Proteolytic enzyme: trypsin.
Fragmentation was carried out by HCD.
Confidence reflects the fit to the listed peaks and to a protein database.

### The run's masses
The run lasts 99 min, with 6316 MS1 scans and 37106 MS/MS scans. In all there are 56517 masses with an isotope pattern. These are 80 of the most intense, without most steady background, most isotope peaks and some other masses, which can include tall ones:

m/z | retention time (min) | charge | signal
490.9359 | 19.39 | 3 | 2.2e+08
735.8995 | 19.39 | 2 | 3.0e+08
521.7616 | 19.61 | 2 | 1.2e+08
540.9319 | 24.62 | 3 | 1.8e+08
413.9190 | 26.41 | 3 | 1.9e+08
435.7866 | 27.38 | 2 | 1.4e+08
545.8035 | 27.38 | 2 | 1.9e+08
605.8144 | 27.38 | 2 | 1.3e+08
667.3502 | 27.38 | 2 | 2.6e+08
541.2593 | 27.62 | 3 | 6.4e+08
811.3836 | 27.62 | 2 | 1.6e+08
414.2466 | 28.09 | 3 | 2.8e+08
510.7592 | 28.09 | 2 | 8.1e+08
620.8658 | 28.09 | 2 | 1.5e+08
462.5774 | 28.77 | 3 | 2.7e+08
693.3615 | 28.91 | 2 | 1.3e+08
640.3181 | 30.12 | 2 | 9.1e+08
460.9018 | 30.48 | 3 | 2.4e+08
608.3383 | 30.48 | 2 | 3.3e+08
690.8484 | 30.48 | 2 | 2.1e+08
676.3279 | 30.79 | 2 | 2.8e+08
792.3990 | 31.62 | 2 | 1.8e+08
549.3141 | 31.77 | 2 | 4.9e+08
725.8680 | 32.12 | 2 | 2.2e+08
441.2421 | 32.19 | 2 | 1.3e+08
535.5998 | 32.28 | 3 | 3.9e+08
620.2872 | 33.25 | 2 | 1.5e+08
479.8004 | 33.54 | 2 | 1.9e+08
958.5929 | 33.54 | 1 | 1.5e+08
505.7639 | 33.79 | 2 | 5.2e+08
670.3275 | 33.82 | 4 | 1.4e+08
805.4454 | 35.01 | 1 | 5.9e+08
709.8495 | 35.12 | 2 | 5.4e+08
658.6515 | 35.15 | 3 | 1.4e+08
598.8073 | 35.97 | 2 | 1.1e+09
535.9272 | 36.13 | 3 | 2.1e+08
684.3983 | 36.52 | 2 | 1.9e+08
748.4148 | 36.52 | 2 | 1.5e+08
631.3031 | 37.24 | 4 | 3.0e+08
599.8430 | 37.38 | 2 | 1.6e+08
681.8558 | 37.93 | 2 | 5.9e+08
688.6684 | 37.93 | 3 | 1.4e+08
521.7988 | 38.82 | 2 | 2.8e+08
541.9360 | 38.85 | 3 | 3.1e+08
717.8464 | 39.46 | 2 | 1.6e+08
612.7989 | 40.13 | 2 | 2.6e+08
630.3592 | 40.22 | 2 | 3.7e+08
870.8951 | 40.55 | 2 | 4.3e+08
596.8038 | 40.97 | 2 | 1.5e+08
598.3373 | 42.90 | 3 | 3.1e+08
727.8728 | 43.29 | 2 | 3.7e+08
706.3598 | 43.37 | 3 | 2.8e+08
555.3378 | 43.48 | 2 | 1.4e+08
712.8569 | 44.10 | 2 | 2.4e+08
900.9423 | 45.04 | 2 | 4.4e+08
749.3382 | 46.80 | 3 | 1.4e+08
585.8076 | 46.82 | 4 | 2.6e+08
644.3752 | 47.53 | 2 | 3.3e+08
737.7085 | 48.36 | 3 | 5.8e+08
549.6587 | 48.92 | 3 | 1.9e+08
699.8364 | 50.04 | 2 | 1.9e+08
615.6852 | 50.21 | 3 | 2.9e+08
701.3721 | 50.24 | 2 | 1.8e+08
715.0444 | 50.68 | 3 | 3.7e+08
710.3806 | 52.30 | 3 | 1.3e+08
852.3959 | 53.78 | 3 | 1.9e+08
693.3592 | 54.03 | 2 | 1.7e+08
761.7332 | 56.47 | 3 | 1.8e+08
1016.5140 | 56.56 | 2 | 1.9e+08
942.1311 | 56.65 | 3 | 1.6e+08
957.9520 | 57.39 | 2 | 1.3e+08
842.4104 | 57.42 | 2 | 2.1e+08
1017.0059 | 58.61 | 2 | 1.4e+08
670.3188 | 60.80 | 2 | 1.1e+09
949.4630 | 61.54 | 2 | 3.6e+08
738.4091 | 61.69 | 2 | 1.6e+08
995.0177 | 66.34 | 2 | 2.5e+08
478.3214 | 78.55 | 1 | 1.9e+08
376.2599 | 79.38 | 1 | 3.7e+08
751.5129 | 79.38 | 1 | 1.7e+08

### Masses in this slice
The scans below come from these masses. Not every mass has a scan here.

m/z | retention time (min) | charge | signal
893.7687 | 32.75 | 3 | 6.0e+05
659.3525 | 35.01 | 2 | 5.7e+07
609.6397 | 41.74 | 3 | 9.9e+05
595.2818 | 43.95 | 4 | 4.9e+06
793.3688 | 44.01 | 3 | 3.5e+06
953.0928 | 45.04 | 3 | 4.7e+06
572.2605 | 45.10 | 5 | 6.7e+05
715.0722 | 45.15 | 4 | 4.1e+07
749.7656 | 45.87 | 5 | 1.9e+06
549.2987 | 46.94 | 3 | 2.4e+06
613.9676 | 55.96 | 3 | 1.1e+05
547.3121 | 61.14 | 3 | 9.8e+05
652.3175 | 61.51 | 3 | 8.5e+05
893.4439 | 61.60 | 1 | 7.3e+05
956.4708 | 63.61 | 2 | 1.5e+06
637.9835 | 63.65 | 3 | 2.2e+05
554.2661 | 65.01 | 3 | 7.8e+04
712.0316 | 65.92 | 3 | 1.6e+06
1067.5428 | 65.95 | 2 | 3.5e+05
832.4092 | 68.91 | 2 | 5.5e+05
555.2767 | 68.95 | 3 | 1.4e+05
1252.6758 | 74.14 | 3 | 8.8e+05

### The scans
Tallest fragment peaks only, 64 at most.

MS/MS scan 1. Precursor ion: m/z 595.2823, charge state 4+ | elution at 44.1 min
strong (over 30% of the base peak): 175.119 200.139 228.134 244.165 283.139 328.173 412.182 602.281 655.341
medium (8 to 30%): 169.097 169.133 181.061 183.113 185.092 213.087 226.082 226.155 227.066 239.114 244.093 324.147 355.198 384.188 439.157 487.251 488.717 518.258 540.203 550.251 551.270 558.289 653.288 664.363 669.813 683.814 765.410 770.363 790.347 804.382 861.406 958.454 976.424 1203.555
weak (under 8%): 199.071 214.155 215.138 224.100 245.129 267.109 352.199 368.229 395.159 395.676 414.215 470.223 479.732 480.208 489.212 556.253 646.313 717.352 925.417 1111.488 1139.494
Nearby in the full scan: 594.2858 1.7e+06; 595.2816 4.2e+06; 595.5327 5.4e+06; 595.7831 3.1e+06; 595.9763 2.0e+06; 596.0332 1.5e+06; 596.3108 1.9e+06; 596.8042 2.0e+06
Potential peptides:
* NIWHLTHEGDYLEDPANEPK - 99%
Peak assignments:
169.10: int(PA)
185.09: int(DP-CO)
200.14: a2
213.09: int(DP)
215.14: int(LT)
226.08: int(NE-H2O)
226.16: y2-H2O
228.13: b2
239.11: int(TH)
244.09: int(NE)
244.17: y2
267.11: int(HE)
283.14: int(PAN)
324.15: int(WH)
328.17: y6++
352.20: int(HLT)
355.20: y3-H2O
412.18: int(PANE)
414.22: b3
439.16: int(HEGD)
470.22: y4-NH3
487.25: y4
551.27: b4
558.29: y5
602.28: b10++
655.34: y6
664.36: b5
683.81: b11++
765.41: b6
770.36: y7
1203.56: b10

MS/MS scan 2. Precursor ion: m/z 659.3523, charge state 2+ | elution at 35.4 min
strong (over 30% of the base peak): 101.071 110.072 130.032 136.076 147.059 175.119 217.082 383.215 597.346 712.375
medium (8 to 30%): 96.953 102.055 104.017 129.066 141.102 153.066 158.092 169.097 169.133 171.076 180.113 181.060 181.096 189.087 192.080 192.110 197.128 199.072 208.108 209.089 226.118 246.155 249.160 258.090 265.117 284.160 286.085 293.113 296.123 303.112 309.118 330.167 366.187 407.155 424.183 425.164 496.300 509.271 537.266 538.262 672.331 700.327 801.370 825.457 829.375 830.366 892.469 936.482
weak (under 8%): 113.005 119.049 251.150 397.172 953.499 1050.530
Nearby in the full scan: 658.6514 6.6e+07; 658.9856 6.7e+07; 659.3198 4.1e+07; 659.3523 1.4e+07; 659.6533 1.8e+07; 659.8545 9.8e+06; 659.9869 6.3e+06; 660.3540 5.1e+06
Potential peptides:
* SEIHLNQIHAR - 55%
* none of these - 45%
Peak assignments:
101.07: imm. Q
102.06: imm. E
110.07: imm. H
158.09: y1-NH3
175.12: y1
189.09: a2
199.07: b2-H2O
217.08: b2
246.16: y2
330.17: b3
366.19: y3-NH3
383.22: y3
496.30: y4

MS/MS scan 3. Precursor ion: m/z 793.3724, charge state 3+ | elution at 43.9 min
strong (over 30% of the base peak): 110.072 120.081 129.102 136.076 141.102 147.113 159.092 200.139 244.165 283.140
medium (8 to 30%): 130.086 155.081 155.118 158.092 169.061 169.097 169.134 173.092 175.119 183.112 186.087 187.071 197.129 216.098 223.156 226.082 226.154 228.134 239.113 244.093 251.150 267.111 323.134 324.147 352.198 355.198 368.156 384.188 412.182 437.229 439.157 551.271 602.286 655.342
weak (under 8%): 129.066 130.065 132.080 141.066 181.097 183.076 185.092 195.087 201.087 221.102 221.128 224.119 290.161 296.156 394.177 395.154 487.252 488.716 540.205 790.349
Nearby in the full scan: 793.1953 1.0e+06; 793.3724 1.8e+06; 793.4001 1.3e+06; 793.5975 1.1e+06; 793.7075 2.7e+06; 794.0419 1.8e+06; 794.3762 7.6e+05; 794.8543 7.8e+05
Same neutral mass as scan 1, at another charge and at about the same time. Recurring here: that scan's b2, b4, b10++, y2, y4 and y6.
Potential peptides:
* NIWHLTHEGDYLEDPANEPK - 90%
Peak assignments:
110.07: imm. H
129.10: y1-H2O
130.09: y1-NH3
136.08: imm. Y
141.10: int(PA-CO)
147.11: y1
158.09: int(AN-CO)
159.09: imm. W
169.06: int(EG-H2O)
169.10: int(PA)
186.09: int(AN)
187.07: int(EG)
200.14: a2
216.10: int(NE-CO)
221.10: int(TH-H2O)
223.16: int(HL-CO)
226.08: int(NE-H2O)
226.15: y2-H2O
228.13: b2
239.11: int(TH)
244.09: int(NE)
244.17: y2
251.15: int(HL)
267.11: int(HE)
283.14: int(PAN)
324.15: int(WH)
352.20: int(HLT)
355.20: y3-H2O
368.16: int(THE)
412.18: int(PANE)
437.23: int(IWH)
439.16: int(HEGD)
487.25: y4
551.27: b4
602.29: b10++
655.34: y6

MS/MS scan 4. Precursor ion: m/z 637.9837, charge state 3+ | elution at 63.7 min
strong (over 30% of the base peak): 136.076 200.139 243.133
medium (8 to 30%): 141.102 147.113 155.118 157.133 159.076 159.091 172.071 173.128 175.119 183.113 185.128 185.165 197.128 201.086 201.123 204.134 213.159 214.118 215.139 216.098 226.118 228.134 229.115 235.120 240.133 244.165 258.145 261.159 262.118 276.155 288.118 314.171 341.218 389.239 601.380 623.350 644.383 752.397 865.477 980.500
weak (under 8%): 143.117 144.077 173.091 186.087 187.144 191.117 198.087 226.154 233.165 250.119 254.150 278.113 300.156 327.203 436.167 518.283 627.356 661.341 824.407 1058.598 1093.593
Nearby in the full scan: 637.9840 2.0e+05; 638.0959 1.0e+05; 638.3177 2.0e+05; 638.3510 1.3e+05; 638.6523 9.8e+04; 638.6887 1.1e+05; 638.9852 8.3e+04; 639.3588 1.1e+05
Potential peptides:
* NILEAAFNTNYE[Methyl]EIEK - 85%
* NILEAAFNTNYEE[Methyl]IEK - 5%
Too few site-determining ions to place the modification firmly.
Peak assignments, assuming the first:
136.08: imm. Y
147.11: y1
200.14: a2
228.13: b2
258.15: y2-H2O
276.16: y2
314.17: int(LEA)
341.22: b3
389.24: y3
518.28: y4
661.34: y5
824.41: y6

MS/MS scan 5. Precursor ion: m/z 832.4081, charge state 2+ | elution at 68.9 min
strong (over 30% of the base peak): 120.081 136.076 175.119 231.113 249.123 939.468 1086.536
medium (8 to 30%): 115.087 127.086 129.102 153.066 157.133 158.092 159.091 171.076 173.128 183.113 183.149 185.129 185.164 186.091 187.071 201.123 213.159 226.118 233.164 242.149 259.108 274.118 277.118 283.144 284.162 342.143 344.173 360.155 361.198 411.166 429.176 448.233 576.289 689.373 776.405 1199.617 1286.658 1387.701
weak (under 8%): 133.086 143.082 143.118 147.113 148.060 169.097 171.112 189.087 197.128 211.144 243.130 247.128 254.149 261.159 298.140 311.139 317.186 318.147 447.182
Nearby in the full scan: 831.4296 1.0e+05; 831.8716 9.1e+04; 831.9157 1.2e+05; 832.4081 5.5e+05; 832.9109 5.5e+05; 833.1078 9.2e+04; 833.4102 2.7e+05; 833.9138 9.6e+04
Potential peptides:
* EFTSLFYSLQSWR - 99%
Peak assignments:
120.08: imm. F
136.08: imm. Y
158.09: y1-NH3
159.09: imm. W
171.08: int(TS-H2O)
173.13: int(SL-CO)
175.12: y1
183.11: int(SL-H2O)
189.09: int(TS)
201.12: int(SL)
233.16: int(LF-CO)
242.15: int(LQ)
249.12: a2
259.11: b2-H2O
261.16: int(LF)
274.12: int(SW)
277.12: b2
283.14: int(FY-CO)
311.14: int(FY)
344.17: y2-NH3
360.16: b3-H2O
361.20: y2
448.23: y3
576.29: y4
689.37: y5
776.41: y6
939.47: y7
1086.54: y8
1199.62: y9
1286.66: y10
1387.70: y11

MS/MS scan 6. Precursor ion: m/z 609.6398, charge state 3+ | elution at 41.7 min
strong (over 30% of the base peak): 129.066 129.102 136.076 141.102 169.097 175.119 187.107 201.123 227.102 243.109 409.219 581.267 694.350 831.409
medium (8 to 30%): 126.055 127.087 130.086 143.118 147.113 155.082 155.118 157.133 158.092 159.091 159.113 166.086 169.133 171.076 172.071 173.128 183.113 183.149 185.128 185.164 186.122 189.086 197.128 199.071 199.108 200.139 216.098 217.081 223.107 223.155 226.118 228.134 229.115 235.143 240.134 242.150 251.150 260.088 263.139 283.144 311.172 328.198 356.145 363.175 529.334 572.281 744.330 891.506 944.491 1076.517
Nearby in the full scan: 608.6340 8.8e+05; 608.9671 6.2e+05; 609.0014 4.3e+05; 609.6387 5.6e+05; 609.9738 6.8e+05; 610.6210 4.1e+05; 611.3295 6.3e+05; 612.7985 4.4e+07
Potential peptides:
* AGNIAPEETLHIGDSFR - 99%
Peak assignments:
129.07: b2
158.09: y1-NH3
175.12: y1
243.11: b3
260.09: int(GDS)
356.15: int(PEE)
409.22: y3
581.27: y5
694.35: y6
831.41: y7
944.49: y8

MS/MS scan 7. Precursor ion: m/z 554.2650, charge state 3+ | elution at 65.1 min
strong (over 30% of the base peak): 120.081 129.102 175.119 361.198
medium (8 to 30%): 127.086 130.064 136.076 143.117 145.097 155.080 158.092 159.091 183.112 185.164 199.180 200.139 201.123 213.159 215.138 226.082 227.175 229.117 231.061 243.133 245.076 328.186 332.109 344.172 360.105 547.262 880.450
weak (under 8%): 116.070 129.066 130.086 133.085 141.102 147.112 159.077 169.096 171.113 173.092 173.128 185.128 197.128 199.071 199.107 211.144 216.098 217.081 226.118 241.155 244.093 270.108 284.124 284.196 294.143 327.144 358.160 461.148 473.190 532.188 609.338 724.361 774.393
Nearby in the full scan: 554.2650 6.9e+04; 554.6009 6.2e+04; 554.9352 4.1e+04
Potential peptides:
* ATDDEILENIADWR - 90%
Peak assignments:
145.10: a2
155.08: b2-H2O
158.09: y1-NH3
159.09: imm. W
173.09: b2
175.12: y1
270.11: b3-H2O
332.11: int(TDD)
344.17: y2-NH3
358.16: int(DEI)
360.11: int(DDE)
361.20: y2
461.15: int(TDDE)
473.19: int(DDEI)
532.19: b5
547.26: y4
774.39: y6

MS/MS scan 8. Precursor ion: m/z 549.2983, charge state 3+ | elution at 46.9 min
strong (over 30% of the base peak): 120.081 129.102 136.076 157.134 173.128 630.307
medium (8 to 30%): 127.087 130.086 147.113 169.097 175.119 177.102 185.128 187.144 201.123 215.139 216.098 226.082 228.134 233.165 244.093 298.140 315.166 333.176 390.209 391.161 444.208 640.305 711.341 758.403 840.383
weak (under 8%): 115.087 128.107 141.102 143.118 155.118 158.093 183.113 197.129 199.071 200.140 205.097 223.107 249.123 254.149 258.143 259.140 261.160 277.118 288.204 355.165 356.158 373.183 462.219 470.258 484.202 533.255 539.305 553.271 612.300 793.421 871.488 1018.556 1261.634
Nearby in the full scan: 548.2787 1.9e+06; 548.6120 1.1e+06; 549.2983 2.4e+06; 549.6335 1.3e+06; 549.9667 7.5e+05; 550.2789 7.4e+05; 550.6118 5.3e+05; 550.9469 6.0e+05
Potential peptides:
* ALSINEFLKPAEGEK - 99%
Peak assignments:
120.08: imm. F
129.10: y1-H2O
130.09: y1-NH3
141.10: int(PA-CO)
147.11: y1
157.13: a2
169.10: int(PA)
173.13: int(LS-CO)
183.11: int(LS-H2O)
185.13: b2
200.14: int(IN-CO)
201.12: int(LS)
216.10: int(NE-CO)
226.08: int(NE-H2O)
228.13: int(IN)
233.17: int(FL-CO)
244.09: int(NE)
249.12: int(EF-CO)
254.15: b3-H2O
258.14: y2-H2O
261.16: int(FL)
277.12: int(EF)
298.14: int(PAE)
315.17: y3-H2O
333.18: y3
391.16: int(NEF)
444.21: y4-H2O
462.22: y4
484.20: int(PAEGE)
533.26: y5
612.30: y6-H2O
630.31: y6
758.40: y7
871.49: y8
1018.56: y9
1261.63: y11

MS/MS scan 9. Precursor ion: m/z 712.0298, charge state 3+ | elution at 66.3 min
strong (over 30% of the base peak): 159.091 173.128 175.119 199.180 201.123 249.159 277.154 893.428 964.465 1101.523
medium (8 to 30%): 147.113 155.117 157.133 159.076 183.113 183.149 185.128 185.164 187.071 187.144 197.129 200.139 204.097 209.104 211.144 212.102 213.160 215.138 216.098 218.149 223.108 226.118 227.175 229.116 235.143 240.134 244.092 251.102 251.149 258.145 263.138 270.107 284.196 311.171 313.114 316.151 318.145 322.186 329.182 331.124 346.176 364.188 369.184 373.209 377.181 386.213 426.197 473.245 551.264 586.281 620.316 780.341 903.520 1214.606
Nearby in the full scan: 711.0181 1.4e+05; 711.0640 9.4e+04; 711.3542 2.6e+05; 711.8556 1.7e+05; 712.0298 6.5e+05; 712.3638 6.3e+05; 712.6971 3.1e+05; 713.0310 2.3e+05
Potential peptides:
* LYSLDAGSIIHALC[Carbamidomethyl]FSPNR - 99%
Peak assignments:
175.12: y1
216.10: int(AGS)
240.13: int(GSI-H2O)
244.09: int(DAG)
249.16: a2
258.15: int(GSI)
277.15: b2
316.15: int(SLD)
322.19: int(IHA)
329.18: int(AGSI)
331.12: int(DAGS)
346.18: b3-H2O
364.19: b3
369.18: y3-NH3
386.21: y3
473.25: y4
551.26: y9++
620.32: y5
780.34: y6
893.43: y7
964.47: y8
1101.52: y9
1214.61: y10

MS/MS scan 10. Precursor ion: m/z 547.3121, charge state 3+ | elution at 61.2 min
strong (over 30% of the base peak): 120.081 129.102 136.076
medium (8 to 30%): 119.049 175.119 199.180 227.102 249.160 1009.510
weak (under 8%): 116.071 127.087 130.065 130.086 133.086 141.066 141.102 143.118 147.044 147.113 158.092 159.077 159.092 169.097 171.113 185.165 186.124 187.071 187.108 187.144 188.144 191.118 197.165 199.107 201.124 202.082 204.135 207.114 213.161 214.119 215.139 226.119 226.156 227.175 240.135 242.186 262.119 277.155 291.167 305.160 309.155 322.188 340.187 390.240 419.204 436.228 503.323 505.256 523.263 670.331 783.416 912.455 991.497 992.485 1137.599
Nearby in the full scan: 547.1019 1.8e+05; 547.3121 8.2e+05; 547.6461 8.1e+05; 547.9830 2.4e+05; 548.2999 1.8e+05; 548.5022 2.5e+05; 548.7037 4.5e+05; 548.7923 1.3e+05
Potential peptides:
* YLLLKPEIFSNFR - 99%
Peak assignments:
120.08: imm. F
136.08: imm. Y
158.09: y1-NH3
175.12: y1
199.11: int(PE-CO)
199.18: int(LL-CO)
202.08: int(SN)
226.16: int(KP)
227.10: int(PE)
227.18: int(LL)
242.19: int(LK)
249.16: a2
262.12: int(NF)
277.16: b2
305.16: y2-NH3
322.19: y2
340.19: int(PEI)
390.24: b3
419.20: y3-NH3
436.23: y3
503.32: b4
505.26: y8++
523.26: y4
670.33: y5
783.42: y6
912.46: y7
991.50: y8-H2O
992.49: y8-NH3
1009.51: y8
1137.60: y9

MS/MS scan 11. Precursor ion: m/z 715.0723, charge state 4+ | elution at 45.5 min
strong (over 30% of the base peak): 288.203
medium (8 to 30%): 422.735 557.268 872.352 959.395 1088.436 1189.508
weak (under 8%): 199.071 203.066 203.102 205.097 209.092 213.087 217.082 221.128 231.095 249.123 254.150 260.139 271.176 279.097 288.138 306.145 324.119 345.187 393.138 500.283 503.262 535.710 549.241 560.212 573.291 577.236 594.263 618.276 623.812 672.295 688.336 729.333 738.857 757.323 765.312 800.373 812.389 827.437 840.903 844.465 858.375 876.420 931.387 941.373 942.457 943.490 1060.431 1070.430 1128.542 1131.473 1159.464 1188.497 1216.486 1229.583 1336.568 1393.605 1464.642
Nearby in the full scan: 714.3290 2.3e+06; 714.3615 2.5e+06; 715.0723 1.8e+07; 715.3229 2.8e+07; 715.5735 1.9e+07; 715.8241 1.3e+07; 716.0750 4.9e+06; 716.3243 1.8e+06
Potential peptides:
* EPDNRYDSEAGFTETWDSTRPDLR - 90%
Peak assignments:
199.07: int(SE-H2O)
203.07: int(DS)
205.10: int(GF)
209.09: b2-H2O
213.09: int(PD)
217.08: int(SE)
221.13: int(FT-CO)
249.12: int(FT)
271.18: y2-NH3
279.10: int(YD)
288.20: y2
306.15: int(GFT)
324.12: b3-H2O
345.19: int(STR)
422.74: y7++
500.28: y4
549.24: int(DNRY)
573.29: y9++
594.26: b5-H2O
623.81: y10++
688.34: y11++
738.86: y12++
757.32: b6-H2O
812.39: y13++
827.44: y7-NH3
840.90: y14++
844.47: y7
872.35: b7-H2O
876.42: y15++
941.37: b16-NH3++
942.46: y8-NH3
1088.44: b9-H2O
1128.54: y9-NH3
1159.46: b10-H2O
1216.49: b11-H2O
1229.58: y10-NH3

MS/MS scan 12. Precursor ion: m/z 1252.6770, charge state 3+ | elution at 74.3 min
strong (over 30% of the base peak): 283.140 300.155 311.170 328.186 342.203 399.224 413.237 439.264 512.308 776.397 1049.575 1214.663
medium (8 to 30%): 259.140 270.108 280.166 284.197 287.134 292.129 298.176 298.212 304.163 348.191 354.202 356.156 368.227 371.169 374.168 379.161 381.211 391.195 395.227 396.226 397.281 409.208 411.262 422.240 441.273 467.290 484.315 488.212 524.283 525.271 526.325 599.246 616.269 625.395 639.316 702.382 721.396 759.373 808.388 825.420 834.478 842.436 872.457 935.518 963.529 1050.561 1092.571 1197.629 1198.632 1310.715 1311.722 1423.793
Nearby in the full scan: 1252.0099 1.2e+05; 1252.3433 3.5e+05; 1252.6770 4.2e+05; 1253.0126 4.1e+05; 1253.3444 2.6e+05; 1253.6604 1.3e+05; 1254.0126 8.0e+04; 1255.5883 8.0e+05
Potential peptides: unassigned

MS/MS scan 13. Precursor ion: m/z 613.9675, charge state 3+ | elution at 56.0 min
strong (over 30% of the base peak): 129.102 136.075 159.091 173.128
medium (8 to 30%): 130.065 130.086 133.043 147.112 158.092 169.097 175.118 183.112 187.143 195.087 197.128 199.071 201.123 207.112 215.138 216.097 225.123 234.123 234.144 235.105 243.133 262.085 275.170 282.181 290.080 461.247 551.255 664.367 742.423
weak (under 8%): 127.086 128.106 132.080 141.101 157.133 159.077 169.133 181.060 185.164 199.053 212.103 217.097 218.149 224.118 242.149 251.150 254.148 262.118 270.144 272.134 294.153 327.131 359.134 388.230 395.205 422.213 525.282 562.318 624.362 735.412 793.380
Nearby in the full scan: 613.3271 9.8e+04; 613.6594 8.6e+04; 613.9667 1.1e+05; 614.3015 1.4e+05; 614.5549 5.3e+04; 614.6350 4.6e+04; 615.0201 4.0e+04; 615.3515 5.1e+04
Potential peptides:
* SLC[Carbamidomethyl]EWGDLHPALWGAK - 90%
Peak assignments:
129.10: y1-H2O
130.09: y1-NH3
133.04: imm. C(cam)
147.11: y1
159.09: imm. W
173.13: a2
183.11: b2-H2O
201.12: b2
218.15: y2
275.17: y3
282.18: int(PAL)
359.13: int(WGD)
461.25: y4
525.28: int(PALWG)
742.42: y7

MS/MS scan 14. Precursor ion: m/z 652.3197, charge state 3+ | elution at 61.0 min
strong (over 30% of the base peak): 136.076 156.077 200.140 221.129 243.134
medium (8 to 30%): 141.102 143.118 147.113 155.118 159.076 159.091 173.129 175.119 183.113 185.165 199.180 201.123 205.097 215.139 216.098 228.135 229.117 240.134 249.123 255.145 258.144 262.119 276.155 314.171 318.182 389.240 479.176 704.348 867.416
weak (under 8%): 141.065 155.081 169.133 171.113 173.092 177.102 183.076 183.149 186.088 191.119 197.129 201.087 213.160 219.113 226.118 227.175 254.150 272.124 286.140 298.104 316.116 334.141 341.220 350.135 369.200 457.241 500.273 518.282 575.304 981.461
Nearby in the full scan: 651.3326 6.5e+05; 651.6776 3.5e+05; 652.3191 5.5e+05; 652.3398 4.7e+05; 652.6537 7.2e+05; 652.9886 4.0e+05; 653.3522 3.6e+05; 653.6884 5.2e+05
Against scan 4, the neutral mass is about 43.01 Da heavier. Shared peaks include scan 4's b2, b3, y1, y2, y3 and y4. Moved by the same mass: scan 4's y5 to 704.35, y6 to 867.42.
Potential peptides:
* NILEAAFNTNYE[Carbamidomethyl]EIEK - 55%
* NILEAAFNTNYEE[Carbamidomethyl]IEK - 15%
* none of these - 30%
Too few site-determining ions to place the modification firmly.
Peak assignments, assuming the first:
136.08: imm. Y
147.11: y1
200.14: a2
228.14: b2
258.14: y2-H2O
272.12: int(EAA)
276.16: y2
314.17: int(LEA)
341.22: b3
389.24: y3
479.18: int(YE[Carbamidomethyl]E)
500.27: y4-H2O
518.28: y4
704.35: y5
867.42: y6
981.46: y7

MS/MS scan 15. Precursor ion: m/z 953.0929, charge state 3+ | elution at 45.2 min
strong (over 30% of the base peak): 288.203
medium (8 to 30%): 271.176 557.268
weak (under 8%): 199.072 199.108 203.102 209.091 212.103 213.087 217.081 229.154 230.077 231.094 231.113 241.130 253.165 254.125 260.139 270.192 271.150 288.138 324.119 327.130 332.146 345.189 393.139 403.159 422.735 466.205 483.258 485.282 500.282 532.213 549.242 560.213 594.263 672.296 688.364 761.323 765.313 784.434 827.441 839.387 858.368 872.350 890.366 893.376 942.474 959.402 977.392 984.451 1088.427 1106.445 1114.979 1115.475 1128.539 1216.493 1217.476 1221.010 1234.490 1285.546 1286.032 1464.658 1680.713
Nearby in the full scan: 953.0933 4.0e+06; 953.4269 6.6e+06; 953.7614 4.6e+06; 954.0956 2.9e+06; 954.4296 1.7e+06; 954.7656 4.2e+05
The same neutral mass as scan 11, at another charge and at about the same time. The peaks in common include that scan's y2, y4 and y7++.
Potential peptides:
* EPDNRYDSEAGFTETWDSTRPDLR - 90%
Peak assignments:
199.07: int(SE-H2O)
199.11: a2
209.09: b2-H2O
213.09: int(PD)
217.08: int(SE)
230.08: int(DN)
270.19: y2-H2O
271.15: int(NR)
271.18: y2-NH3
288.20: y2
324.12: b3-H2O
327.13: int(PDN)
332.15: int(TET)
345.19: int(STR)
403.16: int(TWD)
422.74: y7++
483.26: y4-NH3
500.28: y4
549.24: int(DNRY)
594.26: b5-H2O
761.32: int(PDNRYD)
827.44: y7-NH3
839.39: y21+++
872.35: b7-H2O
890.37: b7
942.47: y8-NH3
959.40: b8-H2O
977.39: b8
984.45: y17++
1088.43: b9-H2O
1106.45: b9
1114.98: y19-NH3++
1115.48: y19-NH3++ isotope
1128.54: y9-NH3
1216.49: b11-H2O
1217.48: b11-NH3
1234.49: b11
1285.55: b22++

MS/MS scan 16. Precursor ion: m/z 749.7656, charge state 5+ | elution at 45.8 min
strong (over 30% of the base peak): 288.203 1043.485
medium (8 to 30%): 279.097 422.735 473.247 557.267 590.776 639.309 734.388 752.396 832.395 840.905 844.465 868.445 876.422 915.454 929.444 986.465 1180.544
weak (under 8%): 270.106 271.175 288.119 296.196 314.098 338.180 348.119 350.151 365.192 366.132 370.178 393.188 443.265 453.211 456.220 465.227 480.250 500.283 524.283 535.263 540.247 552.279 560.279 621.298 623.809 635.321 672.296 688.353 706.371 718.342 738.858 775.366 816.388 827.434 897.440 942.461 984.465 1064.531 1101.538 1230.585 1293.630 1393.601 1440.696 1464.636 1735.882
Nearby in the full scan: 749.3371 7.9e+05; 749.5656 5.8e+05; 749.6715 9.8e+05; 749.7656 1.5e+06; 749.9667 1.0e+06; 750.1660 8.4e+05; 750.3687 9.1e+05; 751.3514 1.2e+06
Potential peptides:
* VSDLHSIYWEQSGNPTGHPVVFLHGGPGGGTSPSNR picked at isotope +1 - 95%
Peak assignments:
296.20: int(PVV)
338.18: int(LHS)
350.15: int(YW)
365.19: int(LHGG)
393.19: int(PTGH)
443.27: int(PVVF)
453.21: int(SDLH)
456.22: y4-NH3
465.23: y10++
473.25: y4
524.28: a5
552.28: b5
560.28: y5
590.78: y13++
621.30: b6-H2O
639.31: b6
718.34: y7
734.39: b7-H2O
752.40: b7
775.37: y8
832.40: y9
868.45: y18++
897.44: b8-H2O
915.45: b8
929.44: y10
986.47: y11
1043.49: y12
1064.53: y22++
1101.54: b9
1180.54: y13
1230.59: b10
1293.63: y14
1440.70: y15
1735.88: y18

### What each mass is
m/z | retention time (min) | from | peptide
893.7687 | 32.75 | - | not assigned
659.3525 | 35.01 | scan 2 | SEIHLNQIHAR (uncertain)
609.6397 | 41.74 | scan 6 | AGNIAPEETLHIGDSFR
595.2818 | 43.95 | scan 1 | NIWHLTHEGDYLEDPANEPK
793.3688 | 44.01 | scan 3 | NIWHLTHEGDYLEDPANEPK
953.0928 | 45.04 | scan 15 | EPDNRYDSEAGFTETWDSTRPDLR
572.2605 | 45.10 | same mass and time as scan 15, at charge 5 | EPDNRYDSEAGFTETWDSTRPDLR
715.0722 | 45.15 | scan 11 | EPDNRYDSEAGFTETWDSTRPDLR
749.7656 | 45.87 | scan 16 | VSDLHSIYWEQSGNPTGHPVVFLHGGPGGGTSPSNR picked at isotope +1
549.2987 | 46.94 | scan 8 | ALSINEFLKPAEGEK
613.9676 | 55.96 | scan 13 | SLC[Carbamidomethyl]EWGDLHPALWGAK
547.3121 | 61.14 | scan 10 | YLLLKPEIFSNFR
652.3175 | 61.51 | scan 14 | NILEAAFNTNYE[Carbamidomethyl]EIEK (uncertain)
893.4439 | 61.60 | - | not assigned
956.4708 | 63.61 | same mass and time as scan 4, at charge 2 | NILEAAFNTNYE[Methyl]EIEK (site uncertain)
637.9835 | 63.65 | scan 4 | NILEAAFNTNYE[Methyl]EIEK (site uncertain)
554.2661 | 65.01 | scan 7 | ATDDEILENIADWR
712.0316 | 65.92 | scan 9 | LYSLDAGSIIHALC[Carbamidomethyl]FSPNR
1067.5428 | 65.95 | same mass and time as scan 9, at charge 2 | LYSLDAGSIIHALC[Carbamidomethyl]FSPNR
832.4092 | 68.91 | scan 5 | EFTSLFYSLQSWR
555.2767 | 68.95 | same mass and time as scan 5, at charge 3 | EFTSLFYSLQSWR
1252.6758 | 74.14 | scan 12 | not assigned